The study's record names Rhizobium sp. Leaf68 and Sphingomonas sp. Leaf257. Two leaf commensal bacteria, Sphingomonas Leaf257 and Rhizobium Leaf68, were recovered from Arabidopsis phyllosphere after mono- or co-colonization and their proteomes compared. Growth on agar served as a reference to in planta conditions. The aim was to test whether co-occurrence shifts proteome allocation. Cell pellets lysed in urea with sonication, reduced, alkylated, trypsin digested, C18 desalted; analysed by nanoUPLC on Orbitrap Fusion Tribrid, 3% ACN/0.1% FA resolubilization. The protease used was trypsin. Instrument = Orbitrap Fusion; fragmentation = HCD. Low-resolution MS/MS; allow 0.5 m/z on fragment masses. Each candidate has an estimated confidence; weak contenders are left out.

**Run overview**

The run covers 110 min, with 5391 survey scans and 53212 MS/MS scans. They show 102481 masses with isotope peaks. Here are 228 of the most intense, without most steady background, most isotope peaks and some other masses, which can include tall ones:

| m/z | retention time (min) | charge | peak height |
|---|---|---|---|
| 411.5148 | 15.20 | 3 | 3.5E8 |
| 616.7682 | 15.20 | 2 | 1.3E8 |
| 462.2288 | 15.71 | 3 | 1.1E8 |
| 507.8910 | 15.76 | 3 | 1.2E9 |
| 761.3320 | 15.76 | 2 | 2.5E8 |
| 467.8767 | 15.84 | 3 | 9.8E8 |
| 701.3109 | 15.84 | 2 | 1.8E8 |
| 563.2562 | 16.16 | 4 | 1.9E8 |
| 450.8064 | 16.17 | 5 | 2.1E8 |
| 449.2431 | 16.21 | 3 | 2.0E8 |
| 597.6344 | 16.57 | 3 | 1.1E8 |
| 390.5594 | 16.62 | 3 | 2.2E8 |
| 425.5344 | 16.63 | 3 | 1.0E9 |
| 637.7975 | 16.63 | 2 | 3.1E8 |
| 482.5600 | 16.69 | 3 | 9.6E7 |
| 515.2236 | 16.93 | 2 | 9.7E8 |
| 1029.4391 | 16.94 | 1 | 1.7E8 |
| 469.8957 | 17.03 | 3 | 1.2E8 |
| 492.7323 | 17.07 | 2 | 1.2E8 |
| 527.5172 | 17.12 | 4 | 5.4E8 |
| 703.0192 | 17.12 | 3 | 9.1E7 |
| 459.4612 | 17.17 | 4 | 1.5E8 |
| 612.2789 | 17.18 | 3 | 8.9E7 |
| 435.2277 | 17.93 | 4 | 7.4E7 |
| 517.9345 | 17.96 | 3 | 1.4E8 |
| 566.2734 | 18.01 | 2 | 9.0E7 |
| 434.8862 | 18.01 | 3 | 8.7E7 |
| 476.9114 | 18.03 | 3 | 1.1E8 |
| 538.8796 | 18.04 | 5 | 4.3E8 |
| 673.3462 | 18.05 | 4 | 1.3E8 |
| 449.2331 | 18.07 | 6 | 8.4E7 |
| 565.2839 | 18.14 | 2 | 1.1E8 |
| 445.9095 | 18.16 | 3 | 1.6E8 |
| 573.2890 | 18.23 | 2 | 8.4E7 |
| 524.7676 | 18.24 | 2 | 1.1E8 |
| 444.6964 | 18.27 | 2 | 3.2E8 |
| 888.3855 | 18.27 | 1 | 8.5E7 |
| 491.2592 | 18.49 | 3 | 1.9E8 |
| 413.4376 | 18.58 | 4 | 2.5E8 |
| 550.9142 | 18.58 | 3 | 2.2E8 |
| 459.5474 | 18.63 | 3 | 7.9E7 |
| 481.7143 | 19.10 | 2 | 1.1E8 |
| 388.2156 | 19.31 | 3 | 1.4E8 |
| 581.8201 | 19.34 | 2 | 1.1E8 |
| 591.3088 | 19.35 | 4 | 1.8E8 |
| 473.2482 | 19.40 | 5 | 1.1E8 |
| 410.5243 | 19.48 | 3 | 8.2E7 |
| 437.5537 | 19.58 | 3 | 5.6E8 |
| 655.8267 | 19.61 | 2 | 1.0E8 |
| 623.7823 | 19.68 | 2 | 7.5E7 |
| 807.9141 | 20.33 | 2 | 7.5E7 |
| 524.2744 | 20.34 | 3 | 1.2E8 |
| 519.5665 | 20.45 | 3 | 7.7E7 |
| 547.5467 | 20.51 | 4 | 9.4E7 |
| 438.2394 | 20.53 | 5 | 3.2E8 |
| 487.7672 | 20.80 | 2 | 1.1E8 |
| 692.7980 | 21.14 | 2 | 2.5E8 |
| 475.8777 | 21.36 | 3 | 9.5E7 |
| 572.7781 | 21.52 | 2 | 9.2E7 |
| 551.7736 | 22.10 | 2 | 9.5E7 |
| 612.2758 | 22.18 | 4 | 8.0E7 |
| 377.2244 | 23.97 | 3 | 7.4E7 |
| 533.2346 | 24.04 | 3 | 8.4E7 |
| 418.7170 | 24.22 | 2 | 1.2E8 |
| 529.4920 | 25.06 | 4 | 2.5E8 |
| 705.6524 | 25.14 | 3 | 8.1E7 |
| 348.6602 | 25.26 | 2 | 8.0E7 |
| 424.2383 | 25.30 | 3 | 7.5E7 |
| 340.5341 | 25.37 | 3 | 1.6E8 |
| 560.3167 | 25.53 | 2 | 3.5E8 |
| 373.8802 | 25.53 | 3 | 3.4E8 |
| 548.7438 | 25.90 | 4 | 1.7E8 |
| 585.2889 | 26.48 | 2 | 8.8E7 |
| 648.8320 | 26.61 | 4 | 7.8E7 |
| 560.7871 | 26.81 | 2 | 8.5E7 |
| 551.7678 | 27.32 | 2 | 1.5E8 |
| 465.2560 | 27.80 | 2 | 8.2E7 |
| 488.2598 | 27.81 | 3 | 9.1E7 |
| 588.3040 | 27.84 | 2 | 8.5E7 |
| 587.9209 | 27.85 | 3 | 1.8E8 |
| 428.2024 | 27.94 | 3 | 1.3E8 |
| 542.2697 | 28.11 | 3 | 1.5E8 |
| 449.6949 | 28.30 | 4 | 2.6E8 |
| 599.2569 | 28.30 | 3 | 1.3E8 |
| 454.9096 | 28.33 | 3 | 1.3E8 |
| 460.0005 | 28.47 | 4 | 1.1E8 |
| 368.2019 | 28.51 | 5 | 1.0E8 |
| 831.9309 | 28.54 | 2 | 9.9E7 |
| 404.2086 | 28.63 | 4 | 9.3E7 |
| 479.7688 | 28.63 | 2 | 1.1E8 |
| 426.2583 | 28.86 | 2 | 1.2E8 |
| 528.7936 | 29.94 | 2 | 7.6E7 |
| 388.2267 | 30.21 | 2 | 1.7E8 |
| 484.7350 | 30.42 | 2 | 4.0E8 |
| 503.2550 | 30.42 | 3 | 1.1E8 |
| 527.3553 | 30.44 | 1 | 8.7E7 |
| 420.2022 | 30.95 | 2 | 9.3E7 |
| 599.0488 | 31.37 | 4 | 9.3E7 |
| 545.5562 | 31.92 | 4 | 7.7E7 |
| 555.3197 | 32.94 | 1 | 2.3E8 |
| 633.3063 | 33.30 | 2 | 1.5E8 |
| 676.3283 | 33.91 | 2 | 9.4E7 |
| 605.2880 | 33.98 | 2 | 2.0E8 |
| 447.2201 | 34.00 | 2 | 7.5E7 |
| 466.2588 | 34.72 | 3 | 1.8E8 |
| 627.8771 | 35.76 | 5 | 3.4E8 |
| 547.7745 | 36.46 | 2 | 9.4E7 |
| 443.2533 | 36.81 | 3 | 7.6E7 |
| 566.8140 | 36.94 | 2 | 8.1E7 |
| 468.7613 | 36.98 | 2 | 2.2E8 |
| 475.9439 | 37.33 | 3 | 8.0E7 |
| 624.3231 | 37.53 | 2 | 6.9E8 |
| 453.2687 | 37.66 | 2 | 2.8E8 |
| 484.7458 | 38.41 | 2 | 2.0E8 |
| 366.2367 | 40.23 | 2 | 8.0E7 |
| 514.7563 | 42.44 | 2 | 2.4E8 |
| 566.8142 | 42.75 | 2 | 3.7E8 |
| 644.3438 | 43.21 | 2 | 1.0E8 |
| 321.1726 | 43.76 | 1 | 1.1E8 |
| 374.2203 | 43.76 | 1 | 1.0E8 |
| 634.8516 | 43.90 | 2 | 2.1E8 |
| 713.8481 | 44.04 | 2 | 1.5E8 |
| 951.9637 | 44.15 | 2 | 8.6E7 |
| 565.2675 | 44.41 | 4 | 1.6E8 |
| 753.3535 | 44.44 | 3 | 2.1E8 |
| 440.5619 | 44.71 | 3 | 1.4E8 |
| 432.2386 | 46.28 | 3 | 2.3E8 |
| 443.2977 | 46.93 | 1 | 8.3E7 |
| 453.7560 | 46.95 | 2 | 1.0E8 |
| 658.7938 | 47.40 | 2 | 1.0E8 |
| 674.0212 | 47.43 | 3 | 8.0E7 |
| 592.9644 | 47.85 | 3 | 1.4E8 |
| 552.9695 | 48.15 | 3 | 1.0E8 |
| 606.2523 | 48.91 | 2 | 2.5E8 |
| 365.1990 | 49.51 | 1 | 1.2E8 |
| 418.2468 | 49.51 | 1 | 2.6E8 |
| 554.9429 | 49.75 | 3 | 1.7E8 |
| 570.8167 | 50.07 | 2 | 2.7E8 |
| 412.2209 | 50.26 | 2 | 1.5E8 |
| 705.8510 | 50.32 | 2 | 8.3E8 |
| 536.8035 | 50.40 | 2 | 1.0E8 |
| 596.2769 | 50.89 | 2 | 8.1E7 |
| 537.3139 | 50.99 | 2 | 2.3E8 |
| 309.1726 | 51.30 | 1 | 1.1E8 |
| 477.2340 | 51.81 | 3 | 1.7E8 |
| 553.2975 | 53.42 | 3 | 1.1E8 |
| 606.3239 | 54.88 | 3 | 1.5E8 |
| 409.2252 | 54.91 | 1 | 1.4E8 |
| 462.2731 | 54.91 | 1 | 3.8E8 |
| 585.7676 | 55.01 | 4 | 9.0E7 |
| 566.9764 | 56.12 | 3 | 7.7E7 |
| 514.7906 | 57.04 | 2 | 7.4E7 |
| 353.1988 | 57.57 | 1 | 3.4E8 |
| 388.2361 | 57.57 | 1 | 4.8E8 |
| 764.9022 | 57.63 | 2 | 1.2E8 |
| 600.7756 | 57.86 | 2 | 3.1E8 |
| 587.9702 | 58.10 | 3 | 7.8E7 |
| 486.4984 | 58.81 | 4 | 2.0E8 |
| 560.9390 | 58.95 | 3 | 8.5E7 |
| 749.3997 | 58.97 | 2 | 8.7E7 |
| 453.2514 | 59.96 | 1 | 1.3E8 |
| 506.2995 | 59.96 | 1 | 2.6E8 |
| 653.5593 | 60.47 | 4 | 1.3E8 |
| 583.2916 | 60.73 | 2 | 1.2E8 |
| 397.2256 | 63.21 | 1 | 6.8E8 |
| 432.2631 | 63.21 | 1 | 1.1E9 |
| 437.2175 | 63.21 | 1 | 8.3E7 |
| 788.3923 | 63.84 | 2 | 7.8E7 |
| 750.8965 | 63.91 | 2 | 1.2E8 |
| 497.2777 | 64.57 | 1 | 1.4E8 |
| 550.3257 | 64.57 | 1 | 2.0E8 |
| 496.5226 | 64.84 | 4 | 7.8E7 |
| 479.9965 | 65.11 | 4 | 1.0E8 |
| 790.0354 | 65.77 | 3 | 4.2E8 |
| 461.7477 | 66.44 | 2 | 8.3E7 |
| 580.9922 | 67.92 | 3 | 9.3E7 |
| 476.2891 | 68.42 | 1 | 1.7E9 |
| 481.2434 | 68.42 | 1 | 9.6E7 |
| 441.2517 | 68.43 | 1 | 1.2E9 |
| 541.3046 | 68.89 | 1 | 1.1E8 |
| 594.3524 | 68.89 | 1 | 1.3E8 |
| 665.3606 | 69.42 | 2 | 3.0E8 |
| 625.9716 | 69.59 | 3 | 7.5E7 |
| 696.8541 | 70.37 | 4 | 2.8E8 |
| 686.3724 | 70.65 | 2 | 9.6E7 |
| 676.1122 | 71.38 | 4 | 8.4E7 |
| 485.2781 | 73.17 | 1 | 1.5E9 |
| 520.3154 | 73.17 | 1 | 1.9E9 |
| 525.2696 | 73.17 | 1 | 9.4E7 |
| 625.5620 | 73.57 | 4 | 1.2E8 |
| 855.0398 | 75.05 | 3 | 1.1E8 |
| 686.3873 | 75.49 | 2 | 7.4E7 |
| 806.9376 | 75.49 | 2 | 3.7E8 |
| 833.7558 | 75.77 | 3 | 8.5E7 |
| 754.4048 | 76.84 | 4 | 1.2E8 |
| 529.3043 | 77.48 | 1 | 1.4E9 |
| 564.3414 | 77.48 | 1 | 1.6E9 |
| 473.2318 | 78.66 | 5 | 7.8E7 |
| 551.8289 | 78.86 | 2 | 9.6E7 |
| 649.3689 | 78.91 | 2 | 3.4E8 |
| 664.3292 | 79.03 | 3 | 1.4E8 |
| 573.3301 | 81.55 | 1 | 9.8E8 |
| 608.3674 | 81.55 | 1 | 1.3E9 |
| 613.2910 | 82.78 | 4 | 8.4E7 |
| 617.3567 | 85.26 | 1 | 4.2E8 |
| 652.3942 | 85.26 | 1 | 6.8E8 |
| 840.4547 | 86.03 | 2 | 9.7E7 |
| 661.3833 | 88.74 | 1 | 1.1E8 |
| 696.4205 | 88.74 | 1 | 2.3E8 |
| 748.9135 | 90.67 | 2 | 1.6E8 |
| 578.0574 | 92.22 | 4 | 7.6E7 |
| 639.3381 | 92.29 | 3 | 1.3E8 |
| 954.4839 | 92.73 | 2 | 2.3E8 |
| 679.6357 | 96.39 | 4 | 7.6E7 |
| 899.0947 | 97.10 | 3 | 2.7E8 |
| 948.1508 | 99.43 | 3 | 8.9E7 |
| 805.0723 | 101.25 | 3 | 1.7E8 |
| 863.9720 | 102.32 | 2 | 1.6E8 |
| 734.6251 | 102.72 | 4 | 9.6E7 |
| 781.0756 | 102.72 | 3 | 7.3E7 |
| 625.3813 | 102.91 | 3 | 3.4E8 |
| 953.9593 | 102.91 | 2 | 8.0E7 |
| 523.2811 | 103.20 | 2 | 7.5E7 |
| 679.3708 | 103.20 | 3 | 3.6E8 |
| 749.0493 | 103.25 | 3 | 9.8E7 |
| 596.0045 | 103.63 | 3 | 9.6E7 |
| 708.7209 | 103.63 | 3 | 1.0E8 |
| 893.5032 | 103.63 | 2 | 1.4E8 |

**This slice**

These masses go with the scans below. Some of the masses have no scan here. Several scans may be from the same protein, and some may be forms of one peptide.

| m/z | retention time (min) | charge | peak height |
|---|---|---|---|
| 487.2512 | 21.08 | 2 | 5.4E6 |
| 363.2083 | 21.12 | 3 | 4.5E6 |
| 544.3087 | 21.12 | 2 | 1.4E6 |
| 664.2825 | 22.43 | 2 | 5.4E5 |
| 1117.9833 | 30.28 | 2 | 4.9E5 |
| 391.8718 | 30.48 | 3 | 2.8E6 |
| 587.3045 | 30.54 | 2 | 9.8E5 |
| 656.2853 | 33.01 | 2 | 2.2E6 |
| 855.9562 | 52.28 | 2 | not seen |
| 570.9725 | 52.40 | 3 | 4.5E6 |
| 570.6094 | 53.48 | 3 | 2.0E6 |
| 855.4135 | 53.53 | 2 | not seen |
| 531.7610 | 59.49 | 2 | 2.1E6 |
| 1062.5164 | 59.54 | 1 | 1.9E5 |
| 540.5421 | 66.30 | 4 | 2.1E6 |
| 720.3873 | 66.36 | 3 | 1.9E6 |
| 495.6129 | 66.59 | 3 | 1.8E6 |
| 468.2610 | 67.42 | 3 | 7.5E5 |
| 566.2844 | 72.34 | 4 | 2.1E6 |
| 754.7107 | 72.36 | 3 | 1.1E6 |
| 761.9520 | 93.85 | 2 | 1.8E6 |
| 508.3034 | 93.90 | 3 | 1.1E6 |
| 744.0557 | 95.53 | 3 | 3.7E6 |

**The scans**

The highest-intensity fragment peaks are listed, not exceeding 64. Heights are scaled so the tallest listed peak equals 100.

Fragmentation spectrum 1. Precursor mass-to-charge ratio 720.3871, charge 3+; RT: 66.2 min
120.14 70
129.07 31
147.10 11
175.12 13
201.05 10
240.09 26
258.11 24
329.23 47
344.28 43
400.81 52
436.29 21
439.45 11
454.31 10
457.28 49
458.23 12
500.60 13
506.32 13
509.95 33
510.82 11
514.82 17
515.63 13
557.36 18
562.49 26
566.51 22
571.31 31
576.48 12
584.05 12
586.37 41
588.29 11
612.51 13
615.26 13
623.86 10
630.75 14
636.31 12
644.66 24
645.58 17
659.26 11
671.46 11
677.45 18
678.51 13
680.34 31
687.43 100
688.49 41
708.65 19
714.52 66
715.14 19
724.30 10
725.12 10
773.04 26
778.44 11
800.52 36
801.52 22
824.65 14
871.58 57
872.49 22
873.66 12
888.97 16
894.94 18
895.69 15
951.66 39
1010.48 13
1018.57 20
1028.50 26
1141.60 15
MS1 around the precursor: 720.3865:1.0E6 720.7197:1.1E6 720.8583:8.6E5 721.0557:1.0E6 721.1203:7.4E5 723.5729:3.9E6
Possible sequences:
1) EQLTERDGVLFAITEKPGR (confidence 0.99)
Source protein: Glycine--tRNA ligase beta subunit (glyS, A0A147ISY8, Sphingomonas sanguinis)
Fragment annotation: [(175.12, "y1"), (329.23, "y3"), (457.28, "y4"), (586.37, "y5"), (687.43, "y6"), (344.28, "y6(2+)"), (800.52, "y7"), (400.81, "y7(2+)"), (871.58, "y8"), (436.29, "y8(2+)"), (1018.57, "y9"), (509.95, "y9(2+)"), (566.51, "y10(2+)"), (894.94, "y16(2+)"), (951.66, "y17(2+)"), (258.11, "b2"), (1028.50, "b9"), (514.82, "b9(2+)"), (1141.60, "b10"), (571.31, "b10(2+)"), (680.34, "b12(2+)"), (240.09, "b2-H2O"), (454.31, "b4-H2O"), (1010.48, "b9-H2O"), (562.49, "b10-H2O(2+)"), (778.44, "b14-H2O(2+)"), (644.66, "y12(2+) or b11(2+)"), (671.46, "b12-H2O(2+) or y18-H2O(3+)"), (714.52, "precursor-H2O(3+)"), (120.14, "imm(F)"), (458.23, "y4 isotope"), (688.49, "y6 isotope"), (801.52, "y7 isotope")]

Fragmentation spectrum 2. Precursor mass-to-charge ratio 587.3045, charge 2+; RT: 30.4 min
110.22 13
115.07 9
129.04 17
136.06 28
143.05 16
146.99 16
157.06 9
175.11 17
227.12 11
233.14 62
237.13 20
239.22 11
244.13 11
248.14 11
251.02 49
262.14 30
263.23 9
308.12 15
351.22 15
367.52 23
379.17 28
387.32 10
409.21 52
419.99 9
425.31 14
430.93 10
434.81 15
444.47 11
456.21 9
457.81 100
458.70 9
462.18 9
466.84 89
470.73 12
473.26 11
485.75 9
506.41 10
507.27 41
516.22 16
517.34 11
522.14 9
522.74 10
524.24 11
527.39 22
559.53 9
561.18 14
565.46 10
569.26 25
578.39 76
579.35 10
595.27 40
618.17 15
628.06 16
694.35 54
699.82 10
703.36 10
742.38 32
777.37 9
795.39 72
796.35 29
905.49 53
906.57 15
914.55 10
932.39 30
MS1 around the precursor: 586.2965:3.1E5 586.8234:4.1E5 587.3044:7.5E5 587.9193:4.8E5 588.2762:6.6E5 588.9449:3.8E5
Possible sequences:
1) AAVHTVADFSR (confidence 0.99)
Source protein: Glycine--tRNA ligase beta subunit (glyS, A0A147ISY8, Sphingomonas sanguinis)
Fragment annotation: [(175.11, "y1"), (262.14, "y2"), (409.21, "y3"), (524.24, "y4"), (595.27, "y5"), (694.35, "y6"), (795.39, "y7"), (932.39, "y8"), (466.84, "y8(2+)"), (516.22, "y9(2+)"), (143.05, "b2"), (379.17, "b4"), (157.06, "y1-H2O"), (244.13, "y2-H2O"), (777.37, "y7-H2O"), (462.18, "b5-H2O"), (115.07, "a2"), (351.22, "a4"), (578.39, "precursor-H2O(2+)"), (796.35, "y7 isotope")]

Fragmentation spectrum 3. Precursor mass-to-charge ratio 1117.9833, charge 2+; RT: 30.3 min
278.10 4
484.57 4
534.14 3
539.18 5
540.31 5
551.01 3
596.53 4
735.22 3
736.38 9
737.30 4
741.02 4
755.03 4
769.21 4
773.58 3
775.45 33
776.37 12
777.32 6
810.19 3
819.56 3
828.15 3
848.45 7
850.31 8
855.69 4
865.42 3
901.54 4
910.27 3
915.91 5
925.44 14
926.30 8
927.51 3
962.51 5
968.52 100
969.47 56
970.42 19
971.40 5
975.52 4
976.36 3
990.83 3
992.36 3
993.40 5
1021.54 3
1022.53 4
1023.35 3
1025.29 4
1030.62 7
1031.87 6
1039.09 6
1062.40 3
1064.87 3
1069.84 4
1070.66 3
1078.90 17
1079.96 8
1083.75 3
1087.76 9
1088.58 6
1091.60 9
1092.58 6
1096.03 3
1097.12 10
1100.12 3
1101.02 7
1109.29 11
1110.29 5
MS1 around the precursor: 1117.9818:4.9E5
Possible sequences: none found

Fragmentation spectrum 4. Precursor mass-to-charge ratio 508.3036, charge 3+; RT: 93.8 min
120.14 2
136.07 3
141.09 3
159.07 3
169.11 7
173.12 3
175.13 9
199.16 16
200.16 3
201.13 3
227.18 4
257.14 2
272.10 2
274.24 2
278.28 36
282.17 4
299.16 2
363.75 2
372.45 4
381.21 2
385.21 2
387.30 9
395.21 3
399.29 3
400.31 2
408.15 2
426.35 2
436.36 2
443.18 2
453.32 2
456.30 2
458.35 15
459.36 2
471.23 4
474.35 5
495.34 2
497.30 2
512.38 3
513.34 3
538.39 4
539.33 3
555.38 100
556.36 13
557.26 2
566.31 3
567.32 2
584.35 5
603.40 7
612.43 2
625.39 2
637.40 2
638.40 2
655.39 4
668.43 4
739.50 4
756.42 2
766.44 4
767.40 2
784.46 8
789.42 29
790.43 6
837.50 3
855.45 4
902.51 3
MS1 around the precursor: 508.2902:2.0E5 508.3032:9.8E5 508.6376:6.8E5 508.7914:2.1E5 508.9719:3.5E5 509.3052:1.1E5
Possible sequences:
1) ATAQVLAEAIPAIVR (confidence 0.99)
Source protein: Glycine--tRNA ligase beta subunit (glyS, A0A147ISY8, Sphingomonas sanguinis)
Fragment annotation: [(175.13, "y1"), (274.24, "y2"), (387.30, "y3"), (458.35, "y4"), (555.38, "y5"), (278.28, "y5(2+)"), (668.43, "y6"), (739.50, "y7"), (173.12, "b2"), (471.23, "b5"), (584.35, "b6"), (655.39, "b7"), (784.46, "b8"), (855.45, "b9"), (538.39, "y5-NH3"), (566.31, "b6-H2O"), (637.40, "b7-H2O"), (766.44, "b8-H2O"), (837.50, "b9-H2O"), (459.36, "y4 isotope"), (556.36, "y5 isotope")]

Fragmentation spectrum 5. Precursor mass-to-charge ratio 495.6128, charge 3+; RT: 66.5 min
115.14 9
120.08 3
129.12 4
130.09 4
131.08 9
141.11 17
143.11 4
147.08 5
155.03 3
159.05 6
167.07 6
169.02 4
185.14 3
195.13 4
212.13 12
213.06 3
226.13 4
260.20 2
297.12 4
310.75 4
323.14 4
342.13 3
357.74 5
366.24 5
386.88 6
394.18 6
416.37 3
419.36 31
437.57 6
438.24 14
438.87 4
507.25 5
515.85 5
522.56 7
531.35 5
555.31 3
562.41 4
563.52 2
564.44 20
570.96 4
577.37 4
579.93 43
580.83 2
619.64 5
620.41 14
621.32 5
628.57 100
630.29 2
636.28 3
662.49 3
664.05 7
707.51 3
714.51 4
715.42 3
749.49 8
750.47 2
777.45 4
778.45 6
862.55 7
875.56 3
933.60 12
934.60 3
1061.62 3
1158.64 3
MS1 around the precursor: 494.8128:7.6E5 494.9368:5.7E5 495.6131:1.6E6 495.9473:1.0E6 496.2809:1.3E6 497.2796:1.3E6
Possible sequences:
1) ASAPPQALEGFLRK (confidence 0.99)
Source protein: Glycine--tRNA ligase beta subunit (glyS, A0A147ISY8, Sphingomonas sanguinis)
Fragment annotation: [(147.08, "y1"), (416.37, "y3"), (620.41, "y5"), (310.75, "y5(2+)"), (749.49, "y6"), (862.55, "y7"), (933.60, "y8"), (1061.62, "y9"), (531.35, "y9(2+)"), (1158.64, "y10"), (579.93, "y10(2+)"), (628.57, "y11(2+)"), (419.36, "y11(3+)"), (664.05, "y12(2+)"), (707.51, "y13(2+)"), (159.05, "b2"), (129.12, "y1-H2O"), (130.09, "y1-NH3"), (141.11, "b2-H2O"), (212.13, "b3-H2O"), (131.08, "a2"), (120.08, "imm(F)"), (621.32, "y5 isotope"), (750.47, "y6 isotope"), (934.60, "y8 isotope")]

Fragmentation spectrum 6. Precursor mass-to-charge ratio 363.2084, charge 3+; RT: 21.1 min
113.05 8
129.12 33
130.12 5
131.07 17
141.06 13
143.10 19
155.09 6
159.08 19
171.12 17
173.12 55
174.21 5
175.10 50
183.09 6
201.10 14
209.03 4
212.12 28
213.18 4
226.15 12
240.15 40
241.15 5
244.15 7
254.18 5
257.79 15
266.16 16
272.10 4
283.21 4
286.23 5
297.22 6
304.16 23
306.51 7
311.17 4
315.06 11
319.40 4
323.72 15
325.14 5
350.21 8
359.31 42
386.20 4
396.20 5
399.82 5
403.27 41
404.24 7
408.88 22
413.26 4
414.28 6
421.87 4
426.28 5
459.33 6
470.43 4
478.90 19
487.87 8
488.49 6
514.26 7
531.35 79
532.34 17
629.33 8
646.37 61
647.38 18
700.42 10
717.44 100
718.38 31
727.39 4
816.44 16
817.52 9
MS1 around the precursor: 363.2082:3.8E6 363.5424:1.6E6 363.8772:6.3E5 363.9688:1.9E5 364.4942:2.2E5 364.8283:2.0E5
Possible sequences:
1) LGTVADKVER (confidence 0.99)
Source protein: Glycine--tRNA ligase beta subunit (glyS, A0A147ISY8, Sphingomonas sanguinis)
Fragment annotation: [(175.10, "y1"), (304.16, "y2"), (403.27, "y3"), (531.35, "y4"), (266.16, "y4(2+)"), (646.37, "y5"), (323.72, "y5(2+)"), (717.44, "y6"), (359.31, "y6(2+)"), (240.15, "y6(3+)"), (816.44, "y7"), (408.88, "y7(2+)"), (459.33, "y8(2+)"), (487.87, "y9(2+)"), (171.12, "b2"), (272.10, "b3"), (286.23, "y2-H2O"), (386.20, "y3-NH3"), (629.33, "y5-NH3"), (700.42, "y6-NH3"), (478.90, "y9-H2O(2+)"), (254.18, "b3-H2O"), (143.10, "a2"), (244.15, "a3"), (404.24, "y3 isotope"), (532.34, "y4 isotope"), (647.38, "y5 isotope"), (718.38, "y6 isotope"), (817.52, "y7 isotope")]

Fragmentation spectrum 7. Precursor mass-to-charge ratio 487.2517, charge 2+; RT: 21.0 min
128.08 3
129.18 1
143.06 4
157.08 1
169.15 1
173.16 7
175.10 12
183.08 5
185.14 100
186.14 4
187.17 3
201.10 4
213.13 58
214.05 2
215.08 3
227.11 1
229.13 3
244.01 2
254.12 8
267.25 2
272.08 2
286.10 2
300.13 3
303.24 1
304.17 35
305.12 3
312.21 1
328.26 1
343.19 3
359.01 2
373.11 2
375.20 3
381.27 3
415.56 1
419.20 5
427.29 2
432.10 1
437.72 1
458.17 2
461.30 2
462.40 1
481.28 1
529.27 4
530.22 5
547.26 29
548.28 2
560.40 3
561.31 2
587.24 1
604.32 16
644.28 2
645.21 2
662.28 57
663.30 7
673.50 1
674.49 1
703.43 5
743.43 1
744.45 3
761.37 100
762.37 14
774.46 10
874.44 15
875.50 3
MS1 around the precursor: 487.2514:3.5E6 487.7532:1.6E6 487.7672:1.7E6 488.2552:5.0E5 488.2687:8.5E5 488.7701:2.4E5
Possible sequences:
1) VLVDQDER (confidence 0.99)
Source protein: Glycine--tRNA ligase beta subunit (glyS, A0A147ISY8, Sphingomonas sanguinis)
Fragment annotation: [(175.10, "y1"), (304.17, "y2"), (419.20, "y3"), (547.26, "y4"), (662.28, "y5"), (761.37, "y6"), (381.27, "y6(2+)"), (874.44, "y7"), (213.13, "b2"), (427.29, "b4"), (286.10, "y2-H2O"), (529.27, "y4-H2O"), (530.22, "y4-NH3"), (645.21, "y5-NH3"), (185.14, "a2"), (548.28, "y4 isotope"), (663.30, "y5 isotope"), (762.37, "y6 isotope"), (875.50, "y7 isotope")]

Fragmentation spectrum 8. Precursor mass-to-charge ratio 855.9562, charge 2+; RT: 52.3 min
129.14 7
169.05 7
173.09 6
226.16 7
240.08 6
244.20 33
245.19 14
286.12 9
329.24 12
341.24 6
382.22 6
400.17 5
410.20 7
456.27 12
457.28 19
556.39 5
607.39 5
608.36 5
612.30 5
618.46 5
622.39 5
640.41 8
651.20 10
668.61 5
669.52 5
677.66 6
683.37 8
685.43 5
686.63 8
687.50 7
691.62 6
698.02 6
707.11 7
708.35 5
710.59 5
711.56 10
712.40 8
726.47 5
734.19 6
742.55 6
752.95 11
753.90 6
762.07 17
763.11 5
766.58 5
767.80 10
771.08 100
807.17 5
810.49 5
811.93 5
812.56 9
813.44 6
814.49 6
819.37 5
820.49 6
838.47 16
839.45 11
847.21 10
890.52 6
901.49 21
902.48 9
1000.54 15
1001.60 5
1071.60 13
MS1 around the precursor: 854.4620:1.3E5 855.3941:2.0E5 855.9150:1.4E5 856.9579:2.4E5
Possible sequences:
1) GLPAATEAVSEEVKGPR (confidence 0.99)
Source protein: Glycine--tRNA ligase beta subunit (glyS, A0A147ISY8, Sphingomonas sanguinis)
Fragment annotation: [(329.24, "y3"), (457.28, "y4"), (556.39, "y5"), (685.43, "y6"), (814.49, "y7"), (901.49, "y8"), (1000.54, "y9"), (1071.60, "y10"), (771.08, "y15(2+)"), (410.20, "b5"), (640.41, "b7"), (810.49, "b9"), (762.07, "y15-H2O(2+)"), (622.39, "b7-H2O"), (382.22, "a5"), (612.30, "a7"), (711.56, "b15-H2O(2+) or b8"), (847.21, "precursor-H2O(2+)"), (902.48, "y8 isotope"), (1001.60, "y9 isotope")]

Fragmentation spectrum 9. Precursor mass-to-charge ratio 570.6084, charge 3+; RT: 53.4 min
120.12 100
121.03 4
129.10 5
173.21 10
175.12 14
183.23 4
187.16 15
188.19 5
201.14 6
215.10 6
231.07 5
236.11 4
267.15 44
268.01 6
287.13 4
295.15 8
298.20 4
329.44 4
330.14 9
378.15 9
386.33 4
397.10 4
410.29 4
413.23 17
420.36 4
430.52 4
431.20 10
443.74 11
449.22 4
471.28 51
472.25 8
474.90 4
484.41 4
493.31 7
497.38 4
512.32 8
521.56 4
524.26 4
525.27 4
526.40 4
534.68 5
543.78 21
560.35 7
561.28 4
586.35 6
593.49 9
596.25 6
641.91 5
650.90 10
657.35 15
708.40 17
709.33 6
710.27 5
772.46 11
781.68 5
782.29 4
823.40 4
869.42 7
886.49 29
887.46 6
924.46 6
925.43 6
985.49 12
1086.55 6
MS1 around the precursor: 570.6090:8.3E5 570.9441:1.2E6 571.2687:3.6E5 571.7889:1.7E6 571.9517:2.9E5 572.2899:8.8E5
Possible sequences:
1) FFDDVTVNDADPAKR (confidence 0.99)
Source protein: Glycine--tRNA ligase beta subunit (glyS, A0A147ISY8, Sphingomonas sanguinis)
Fragment annotation: [(175.12, "y1"), (471.28, "y4"), (236.11, "y4(2+)"), (586.35, "y5"), (657.35, "y6"), (772.46, "y7"), (886.49, "y8"), (443.74, "y8(2+)"), (985.49, "y9"), (493.31, "y9(2+)"), (1086.55, "y10"), (543.78, "y10(2+)"), (593.49, "y11(2+)"), (650.90, "y12(2+)"), (708.40, "y13(2+)"), (295.15, "b2"), (410.29, "b3"), (525.27, "b4"), (869.42, "y8-NH3"), (267.15, "a2"), (596.25, "a5"), (378.15, "y7-NH3(2+) or y7-H2O(2+)"), (120.12, "imm(F)"), (472.25, "y4 isotope"), (887.46, "y8 isotope")]

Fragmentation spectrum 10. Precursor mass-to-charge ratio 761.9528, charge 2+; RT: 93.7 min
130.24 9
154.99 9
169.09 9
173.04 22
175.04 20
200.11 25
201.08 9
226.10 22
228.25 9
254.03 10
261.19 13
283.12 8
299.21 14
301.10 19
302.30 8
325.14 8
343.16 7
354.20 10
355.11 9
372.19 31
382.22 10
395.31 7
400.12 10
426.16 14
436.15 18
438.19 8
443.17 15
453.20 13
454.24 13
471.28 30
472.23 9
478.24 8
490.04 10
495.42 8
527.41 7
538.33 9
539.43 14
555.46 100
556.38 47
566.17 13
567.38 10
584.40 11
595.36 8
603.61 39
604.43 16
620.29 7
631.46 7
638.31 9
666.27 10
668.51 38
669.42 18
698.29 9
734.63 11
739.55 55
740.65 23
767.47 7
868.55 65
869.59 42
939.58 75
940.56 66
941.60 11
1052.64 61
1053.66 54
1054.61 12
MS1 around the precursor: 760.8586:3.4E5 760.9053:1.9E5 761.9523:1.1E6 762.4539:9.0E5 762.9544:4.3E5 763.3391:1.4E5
The same neutral mass as scan 4, in a different charge state and at about the same time. The peaks in common include that scan's b2, b5, b6, y1, y5, y6 and y7.
Possible sequences:
1) ATAQVLAEAIPAIVR (confidence 0.99)
Source protein: Glycine--tRNA ligase beta subunit (glyS, A0A147ISY8, Sphingomonas sanguinis)
Fragment annotation: [(175.04, "y1"), (555.46, "y5"), (668.51, "y6"), (739.55, "y7"), (868.55, "y8"), (939.58, "y9"), (1052.64, "y10"), (173.04, "b2"), (372.19, "b4"), (471.28, "b5"), (584.40, "b6"), (538.33, "y5-NH3"), (631.46, "y12-H2O(2+)"), (226.10, "b3-H2O"), (354.20, "b4-H2O"), (453.20, "b5-H2O"), (638.31, "b7-NH3"), (767.47, "b8-NH3"), (472.23, "b5 isotope"), (556.38, "y5 isotope"), (669.42, "y6 isotope"), (740.65, "y7 isotope"), (869.59, "y8 isotope")]

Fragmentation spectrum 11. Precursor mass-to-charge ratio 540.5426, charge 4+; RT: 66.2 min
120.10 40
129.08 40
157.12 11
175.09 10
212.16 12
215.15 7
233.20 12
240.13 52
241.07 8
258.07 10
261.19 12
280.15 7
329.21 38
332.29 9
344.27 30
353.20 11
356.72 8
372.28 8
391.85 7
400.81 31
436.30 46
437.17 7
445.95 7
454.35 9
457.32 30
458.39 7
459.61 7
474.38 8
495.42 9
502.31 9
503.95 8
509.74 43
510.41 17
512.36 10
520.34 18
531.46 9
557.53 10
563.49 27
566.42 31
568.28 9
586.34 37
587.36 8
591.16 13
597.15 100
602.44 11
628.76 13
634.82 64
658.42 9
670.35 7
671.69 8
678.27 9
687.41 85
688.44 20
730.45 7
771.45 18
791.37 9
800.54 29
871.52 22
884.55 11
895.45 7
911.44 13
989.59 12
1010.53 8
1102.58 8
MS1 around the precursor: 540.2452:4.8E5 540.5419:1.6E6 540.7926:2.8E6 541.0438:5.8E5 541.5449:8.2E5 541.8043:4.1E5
Same neutral mass as scan 1, at another charge and at about the same time. The peaks in common include that scan's y6, y6(2+), y7, y7(2+), y8, y8(2+), y9(2+) and y10(2+).
Possible sequences:
1) EQLTERDGVLFAITEKPGR (confidence 0.99)
Source protein: Glycine--tRNA ligase beta subunit (glyS, A0A147ISY8, Sphingomonas sanguinis)
Fragment annotation: [(175.09, "y1"), (329.21, "y3"), (457.32, "y4"), (586.34, "y5"), (687.41, "y6"), (344.27, "y6(2+)"), (800.54, "y7"), (400.81, "y7(2+)"), (871.52, "y8"), (436.30, "y8(2+)"), (509.74, "y9(2+)"), (566.42, "y10(2+)"), (520.34, "y14(3+)"), (895.45, "y16(2+)"), (597.15, "y16(3+)"), (634.82, "y17(3+)"), (258.07, "b2"), (157.12, "y1-H2O"), (215.15, "y2-NH3"), (670.35, "y6-NH3"), (240.13, "b2-H2O"), (353.20, "b3-H2O"), (454.35, "b4-H2O"), (911.44, "b8-H2O"), (1010.53, "b9-H2O"), (557.53, "y10-H2O(2+) or y15-H2O(3+)"), (120.10, "imm(F)"), (458.39, "y4 isotope"), (587.36, "y5 isotope"), (688.44, "y6 isotope")]

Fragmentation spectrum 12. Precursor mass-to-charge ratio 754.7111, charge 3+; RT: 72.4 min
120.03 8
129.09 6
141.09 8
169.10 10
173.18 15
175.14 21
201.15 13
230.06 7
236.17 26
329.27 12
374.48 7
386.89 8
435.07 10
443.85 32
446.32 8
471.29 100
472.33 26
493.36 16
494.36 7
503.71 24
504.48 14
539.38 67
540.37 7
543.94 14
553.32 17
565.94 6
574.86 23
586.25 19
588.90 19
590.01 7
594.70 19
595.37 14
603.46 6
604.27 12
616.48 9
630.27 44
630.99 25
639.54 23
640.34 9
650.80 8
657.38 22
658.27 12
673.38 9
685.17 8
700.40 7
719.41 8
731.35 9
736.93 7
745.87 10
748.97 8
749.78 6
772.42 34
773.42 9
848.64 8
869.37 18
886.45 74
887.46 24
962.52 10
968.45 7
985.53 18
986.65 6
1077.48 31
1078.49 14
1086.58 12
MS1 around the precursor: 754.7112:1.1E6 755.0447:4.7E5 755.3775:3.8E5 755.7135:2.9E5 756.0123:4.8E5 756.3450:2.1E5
Against scan 9, the neutral mass is about 552.31 Da heavier. Shared peaks include that scan's y7, y8, y8(2+), y9, y9(2+), y10, y10(2+) and y12(2+). Moved by the same mass: scan 9's b3 to 962.52 (b8 here), b4 to 1077.48 (b9 here).
Possible sequences:
1) APIDRFFDDVTVNDADPAKR (confidence 0.99)
Source protein: Glycine--tRNA ligase beta subunit (glyS, A0A147ISY8, Sphingomonas sanguinis)
Fragment annotation: [(175.14, "y1"), (471.29, "y4"), (236.17, "y4(2+)"), (586.25, "y5"), (657.38, "y6"), (329.27, "y6(2+)"), (772.42, "y7"), (386.89, "y7(2+)"), (886.45, "y8"), (443.85, "y8(2+)"), (985.53, "y9"), (493.36, "y9(2+)"), (1086.58, "y10"), (543.94, "y10(2+)"), (650.80, "y12(2+)"), (731.35, "y19(3+)"), (169.10, "b2"), (553.32, "b5"), (700.40, "b6"), (962.52, "b8"), (1077.48, "b9"), (539.38, "b9(2+)"), (588.90, "b10(2+)"), (639.54, "b11(2+)"), (745.87, "b13(2+)"), (869.37, "y8-NH3"), (968.45, "y9-NH3"), (630.27, "b11-H2O(2+)"), (736.93, "b13-H2O(2+)"), (141.09, "a2"), (748.97, "precursor-H2O(3+)"), (120.03, "imm(F)"), (472.33, "y4 isotope"), (658.27, "y6 isotope"), (773.42, "y7 isotope"), (887.46, "y8 isotope"), (986.65, "y9 isotope"), (1078.49, "b9 isotope")]

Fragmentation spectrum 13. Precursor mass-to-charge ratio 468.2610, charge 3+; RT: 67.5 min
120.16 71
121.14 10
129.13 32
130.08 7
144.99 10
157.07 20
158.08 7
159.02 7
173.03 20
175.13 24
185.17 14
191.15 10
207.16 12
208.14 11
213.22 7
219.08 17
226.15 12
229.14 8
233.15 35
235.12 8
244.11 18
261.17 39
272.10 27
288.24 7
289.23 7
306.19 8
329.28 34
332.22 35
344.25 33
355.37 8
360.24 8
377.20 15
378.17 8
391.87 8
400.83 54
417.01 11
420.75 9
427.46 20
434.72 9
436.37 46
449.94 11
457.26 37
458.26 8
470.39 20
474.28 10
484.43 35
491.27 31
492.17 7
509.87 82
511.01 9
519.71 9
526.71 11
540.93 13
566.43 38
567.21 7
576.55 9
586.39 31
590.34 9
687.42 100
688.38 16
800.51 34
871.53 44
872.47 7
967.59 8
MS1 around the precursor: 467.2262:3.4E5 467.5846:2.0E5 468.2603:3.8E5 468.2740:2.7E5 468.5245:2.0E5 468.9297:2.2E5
Against scan 1, the neutral mass is about 756.38 Da lighter. Shared peaks include that scan's y6, y6(2+), y7, y7(2+), y8, y8(2+), y9(2+) and y10(2+). Shifted by that mass: that scan's b9 to 272.10 (b3 here).
Possible sequences:
1) DGVLFAITEKPGR (confidence 0.99)
Source protein: Glycine--tRNA ligase beta subunit (glyS, A0A147ISY8, Sphingomonas sanguinis)
Fragment annotation: [(175.13, "y1"), (329.28, "y3"), (457.26, "y4"), (229.14, "y4(2+)"), (586.39, "y5"), (687.42, "y6"), (344.25, "y6(2+)"), (800.51, "y7"), (400.83, "y7(2+)"), (871.53, "y8"), (436.37, "y8(2+)"), (509.87, "y9(2+)"), (566.43, "y10(2+)"), (173.03, "b2"), (272.10, "b3"), (157.07, "y1-H2O"), (391.87, "y7-H2O(2+)"), (427.46, "y8-H2O(2+)"), (144.99, "a2"), (244.11, "a3"), (120.16, "imm(F)"), (458.26, "y4 isotope"), (688.38, "y6 isotope"), (872.47, "y8 isotope")]

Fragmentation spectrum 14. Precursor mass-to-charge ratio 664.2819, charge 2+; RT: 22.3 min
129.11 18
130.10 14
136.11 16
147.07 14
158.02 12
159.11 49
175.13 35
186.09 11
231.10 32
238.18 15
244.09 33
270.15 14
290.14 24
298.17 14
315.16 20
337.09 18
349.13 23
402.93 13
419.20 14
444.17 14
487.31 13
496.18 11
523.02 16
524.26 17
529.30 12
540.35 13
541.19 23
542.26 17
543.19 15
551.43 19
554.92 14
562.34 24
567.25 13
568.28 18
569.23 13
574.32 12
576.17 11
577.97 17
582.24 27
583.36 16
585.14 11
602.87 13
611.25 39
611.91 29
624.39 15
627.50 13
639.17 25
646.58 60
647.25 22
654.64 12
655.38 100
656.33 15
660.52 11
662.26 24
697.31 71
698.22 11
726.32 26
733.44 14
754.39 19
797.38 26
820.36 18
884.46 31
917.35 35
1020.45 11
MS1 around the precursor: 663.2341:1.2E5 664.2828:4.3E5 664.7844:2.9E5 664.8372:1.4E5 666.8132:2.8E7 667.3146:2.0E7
Possible sequences:
1) WGAESASTESM[+15.9949]R (confidence 0.99)
Source protein: Glycine--tRNA ligase beta subunit (glyS, A0A147ISY8, Sphingomonas sanguinis)
Fragment annotation: [(175.13, "y1"), (639.17, "y5"), (726.32, "y6"), (797.38, "y7"), (884.46, "y8"), (244.09, "b2"), (315.16, "b3"), (444.17, "b4"), (574.32, "a6"), (655.38, "precursor-H2O(2+)")]

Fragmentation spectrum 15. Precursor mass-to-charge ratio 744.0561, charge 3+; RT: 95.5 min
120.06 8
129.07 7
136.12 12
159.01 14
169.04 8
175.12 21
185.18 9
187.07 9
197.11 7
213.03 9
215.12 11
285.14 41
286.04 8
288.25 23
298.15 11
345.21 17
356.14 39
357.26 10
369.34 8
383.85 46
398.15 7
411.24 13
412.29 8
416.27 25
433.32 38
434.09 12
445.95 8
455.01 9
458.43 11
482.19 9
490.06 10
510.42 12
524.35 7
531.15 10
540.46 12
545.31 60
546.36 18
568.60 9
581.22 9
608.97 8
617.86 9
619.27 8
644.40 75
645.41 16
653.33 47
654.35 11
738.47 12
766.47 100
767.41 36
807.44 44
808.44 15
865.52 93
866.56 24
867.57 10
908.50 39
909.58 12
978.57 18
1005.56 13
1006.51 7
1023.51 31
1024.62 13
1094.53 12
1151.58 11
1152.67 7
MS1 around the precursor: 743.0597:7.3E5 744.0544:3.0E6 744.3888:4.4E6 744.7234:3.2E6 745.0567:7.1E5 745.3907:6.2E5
Possible sequences:
1) FHAPAEIVLTGADTYVEQLR (confidence 0.99)
Source protein: Glycine--tRNA ligase beta subunit (glyS, A0A147ISY8, Sphingomonas sanguinis)
Fragment annotation: [(175.12, "y1"), (288.25, "y2"), (416.27, "y3"), (545.31, "y4"), (644.40, "y5"), (807.44, "y6"), (908.50, "y7"), (455.01, "y7(2+)"), (1023.51, "y8"), (1094.53, "y9"), (1151.58, "y10"), (285.14, "b2"), (356.14, "b3"), (524.35, "b5"), (653.33, "b6"), (766.47, "b7"), (383.85, "b7(2+)"), (865.52, "b8"), (433.32, "b8(2+)"), (978.57, "b9"), (490.06, "b9(2+)"), (540.46, "b10(2+)"), (1005.56, "y8-H2O"), (617.86, "y11-H2O(2+)"), (120.06, "imm(F)"), (136.12, "imm(Y)"), (357.26, "b3 isotope"), (546.36, "y4 isotope"), (645.41, "y5 isotope"), (654.35, "b6 isotope"), (767.41, "b7 isotope"), (808.44, "y6 isotope"), (866.56, "b8 isotope"), (909.58, "y7 isotope"), (1024.62, "y8 isotope"), (1152.67, "y10 isotope")]

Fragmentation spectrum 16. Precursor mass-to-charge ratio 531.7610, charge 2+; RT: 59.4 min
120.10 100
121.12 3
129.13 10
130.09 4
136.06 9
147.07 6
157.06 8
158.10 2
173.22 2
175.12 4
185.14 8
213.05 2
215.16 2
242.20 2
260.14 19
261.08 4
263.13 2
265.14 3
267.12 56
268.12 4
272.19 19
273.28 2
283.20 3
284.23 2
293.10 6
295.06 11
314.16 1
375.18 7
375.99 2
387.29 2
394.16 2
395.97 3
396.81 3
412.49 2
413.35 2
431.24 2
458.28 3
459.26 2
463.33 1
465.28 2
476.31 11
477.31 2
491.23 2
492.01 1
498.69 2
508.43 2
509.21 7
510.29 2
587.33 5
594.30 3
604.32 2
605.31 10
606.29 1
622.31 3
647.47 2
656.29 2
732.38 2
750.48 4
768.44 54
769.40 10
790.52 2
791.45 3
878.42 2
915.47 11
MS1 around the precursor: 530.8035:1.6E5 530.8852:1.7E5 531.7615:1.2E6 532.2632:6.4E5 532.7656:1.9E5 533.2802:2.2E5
Possible sequences:
1) FFYETDLK (confidence 0.99)
Source protein: Glycine--tRNA ligase beta subunit (glyS, A0A147ISY8, Sphingomonas sanguinis)
Fragment annotation: [(147.07, "y1"), (260.14, "y2"), (375.18, "y3"), (476.31, "y4"), (605.31, "y5"), (768.44, "y6"), (915.47, "y7"), (295.06, "b2"), (129.13, "y1-H2O"), (242.20, "y2-H2O"), (267.12, "a2"), (136.06, "imm(Y)"), (477.31, "y4 isotope"), (606.29, "y5 isotope"), (769.40, "y6 isotope")]

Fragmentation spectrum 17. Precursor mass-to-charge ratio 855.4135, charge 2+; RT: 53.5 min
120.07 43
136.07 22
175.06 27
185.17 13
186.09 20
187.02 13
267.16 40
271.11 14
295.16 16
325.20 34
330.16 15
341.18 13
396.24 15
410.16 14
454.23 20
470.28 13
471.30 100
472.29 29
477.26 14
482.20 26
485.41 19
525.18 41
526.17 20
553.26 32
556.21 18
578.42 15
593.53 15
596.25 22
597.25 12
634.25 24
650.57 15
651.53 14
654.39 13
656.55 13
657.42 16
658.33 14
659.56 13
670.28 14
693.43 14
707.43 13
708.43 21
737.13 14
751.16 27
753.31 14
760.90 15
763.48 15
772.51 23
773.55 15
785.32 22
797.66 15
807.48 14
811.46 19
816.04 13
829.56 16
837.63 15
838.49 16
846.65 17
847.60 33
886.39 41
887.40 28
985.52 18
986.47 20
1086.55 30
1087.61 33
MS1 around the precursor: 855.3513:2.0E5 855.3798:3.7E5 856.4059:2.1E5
The same neutral mass as scan 9, in a different charge state and at about the same time. Recurring here: that scan's y4, y6, y7, y8, y9, y10, y11(2+) and y13(2+).
Possible sequences:
1) FFDDVTVNDADPAKR (confidence 0.99)
Source protein: Glycine--tRNA ligase beta subunit (glyS, A0A147ISY8, Sphingomonas sanguinis)
Fragment annotation: [(175.06, "y1"), (471.30, "y4"), (657.42, "y6"), (772.51, "y7"), (886.39, "y8"), (985.52, "y9"), (1086.55, "y10"), (593.53, "y11(2+)"), (708.43, "y13(2+)"), (295.16, "b2"), (410.16, "b3"), (525.18, "b4"), (454.23, "y4-NH3"), (267.16, "a2"), (596.25, "a5"), (846.65, "precursor-H2O(2+)"), (472.29, "y4 isotope"), (887.40, "y8 isotope")]

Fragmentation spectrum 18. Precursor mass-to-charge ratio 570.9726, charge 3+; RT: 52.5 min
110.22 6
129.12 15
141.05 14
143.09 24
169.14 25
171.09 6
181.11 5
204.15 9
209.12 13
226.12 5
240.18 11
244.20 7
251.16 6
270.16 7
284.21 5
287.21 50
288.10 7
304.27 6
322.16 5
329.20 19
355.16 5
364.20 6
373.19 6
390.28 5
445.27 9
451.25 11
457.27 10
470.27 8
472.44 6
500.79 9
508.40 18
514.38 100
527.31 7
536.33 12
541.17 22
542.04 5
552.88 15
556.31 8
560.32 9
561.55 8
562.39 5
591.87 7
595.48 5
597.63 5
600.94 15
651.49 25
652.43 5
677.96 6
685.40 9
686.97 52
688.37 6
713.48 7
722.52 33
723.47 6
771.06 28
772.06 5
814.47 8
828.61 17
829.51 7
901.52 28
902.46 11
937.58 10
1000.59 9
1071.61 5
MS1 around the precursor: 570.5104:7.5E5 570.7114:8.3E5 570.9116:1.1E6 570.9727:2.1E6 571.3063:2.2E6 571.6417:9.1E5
Same neutral mass as scan 8, in a different charge state and at about the same time. Recurring here: scan 8's y4, y5, y6, y7, y8, y9, y10 and y15(2+).
Possible sequences:
1) GLPAATEAVSEEVKGPR (confidence 0.99)
Source protein: Glycine--tRNA ligase beta subunit (glyS, A0A147ISY8, Sphingomonas sanguinis)
Fragment annotation: [(329.20, "y3"), (457.27, "y4"), (556.31, "y5"), (685.40, "y6"), (814.47, "y7"), (901.52, "y8"), (451.25, "y8(2+)"), (1000.59, "y9"), (500.79, "y9(2+)"), (1071.61, "y10"), (536.33, "y10(2+)"), (600.94, "y11(2+)"), (651.49, "y12(2+)"), (686.97, "y13(2+)"), (722.52, "y14(2+)"), (771.06, "y15(2+)"), (171.09, "b2"), (143.09, "a2"), (240.18, "a3"), (902.46, "y8 isotope")]

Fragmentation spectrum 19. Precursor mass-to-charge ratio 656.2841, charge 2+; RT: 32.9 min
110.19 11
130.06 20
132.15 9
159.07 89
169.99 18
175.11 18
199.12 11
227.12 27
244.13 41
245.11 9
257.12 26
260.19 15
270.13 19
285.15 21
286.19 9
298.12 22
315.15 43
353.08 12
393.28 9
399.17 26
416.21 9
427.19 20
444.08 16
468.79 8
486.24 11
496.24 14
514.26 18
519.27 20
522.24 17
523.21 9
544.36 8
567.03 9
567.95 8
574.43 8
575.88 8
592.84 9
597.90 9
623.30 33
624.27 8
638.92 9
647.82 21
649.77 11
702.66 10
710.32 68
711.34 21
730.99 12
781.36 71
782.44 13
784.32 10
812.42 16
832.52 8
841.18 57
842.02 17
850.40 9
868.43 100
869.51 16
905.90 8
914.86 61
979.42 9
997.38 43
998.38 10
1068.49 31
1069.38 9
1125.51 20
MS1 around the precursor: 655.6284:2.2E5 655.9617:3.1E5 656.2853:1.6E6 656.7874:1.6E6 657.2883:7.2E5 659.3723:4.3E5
Against scan 14, this peptide measures about 16.00 Da lighter. The peaks in common include scan 14's b2, b3, b4 and y1. Shifted by that mass: scan 14's y5 to 623.30, y6 to 710.32, y7 to 781.36, y8 to 868.43.
Possible sequences:
1) WGAESASTESMR (confidence 0.99)
Source protein: Glycine--tRNA ligase beta subunit (glyS, A0A147ISY8, Sphingomonas sanguinis)
Fragment annotation: [(175.11, "y1"), (393.28, "y3"), (522.24, "y4"), (623.30, "y5"), (710.32, "y6"), (781.36, "y7"), (868.43, "y8"), (997.38, "y9"), (1068.49, "y10"), (1125.51, "y11"), (244.13, "b2"), (315.15, "b3"), (444.08, "b4"), (850.40, "y8-H2O"), (979.42, "y9-H2O"), (416.21, "a4"), (624.27, "y5 isotope"), (711.34, "y6 isotope"), (782.44, "y7 isotope"), (869.51, "y8 isotope"), (998.38, "y9 isotope"), (1069.38, "y10 isotope")]

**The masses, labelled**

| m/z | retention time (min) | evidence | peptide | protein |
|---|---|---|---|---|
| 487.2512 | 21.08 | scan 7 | VLVDQDER | glyS |
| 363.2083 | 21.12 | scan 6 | LGTVADKVER | glyS |
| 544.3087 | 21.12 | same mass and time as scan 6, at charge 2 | LGTVADKVER | glyS |
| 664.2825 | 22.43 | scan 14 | WGAESASTESM[+15.9949]R | glyS |
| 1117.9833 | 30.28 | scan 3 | unknown | - |
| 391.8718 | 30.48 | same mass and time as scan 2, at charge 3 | AAVHTVADFSR | glyS |
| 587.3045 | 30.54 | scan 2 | AAVHTVADFSR | glyS |
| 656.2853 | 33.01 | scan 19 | WGAESASTESMR | glyS |
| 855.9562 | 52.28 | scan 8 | GLPAATEAVSEEVKGPR | glyS |
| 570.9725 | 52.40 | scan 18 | GLPAATEAVSEEVKGPR | glyS |
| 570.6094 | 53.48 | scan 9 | FFDDVTVNDADPAKR | glyS |
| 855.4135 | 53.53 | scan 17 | FFDDVTVNDADPAKR | glyS |
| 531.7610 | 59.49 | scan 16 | FFYETDLK | glyS |
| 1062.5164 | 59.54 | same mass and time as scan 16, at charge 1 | FFYETDLK | glyS |
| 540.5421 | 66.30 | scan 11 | EQLTERDGVLFAITEKPGR | glyS |
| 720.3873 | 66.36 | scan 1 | EQLTERDGVLFAITEKPGR | glyS |
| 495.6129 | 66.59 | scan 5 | ASAPPQALEGFLRK | glyS |
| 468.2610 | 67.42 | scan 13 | DGVLFAITEKPGR | glyS |
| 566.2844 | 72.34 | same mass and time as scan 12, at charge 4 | APIDRFFDDVTVNDADPAKR | glyS |
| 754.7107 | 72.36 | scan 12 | APIDRFFDDVTVNDADPAKR | glyS |
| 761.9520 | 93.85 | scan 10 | ATAQVLAEAIPAIVR | glyS |
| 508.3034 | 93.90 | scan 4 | ATAQVLAEAIPAIVR | glyS |
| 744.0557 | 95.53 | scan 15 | FHAPAEIVLTGADTYVEQLR | glyS |

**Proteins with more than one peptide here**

- Scans 1, 2, 4, 5, 6, 7, 8, 9, 10, 11, 12, 13, 14, 15, 16, 17, 18 and 19: 13 peptides of Glycine--tRNA ligase beta subunit (glyS, A0A147ISY8, Sphingomonas sanguinis). These scans cover residues 58-88, 94-127, 137-148, 183-202, 206-213, 324-331, 350-359, 683-702 and 714-724 of its 727 residues.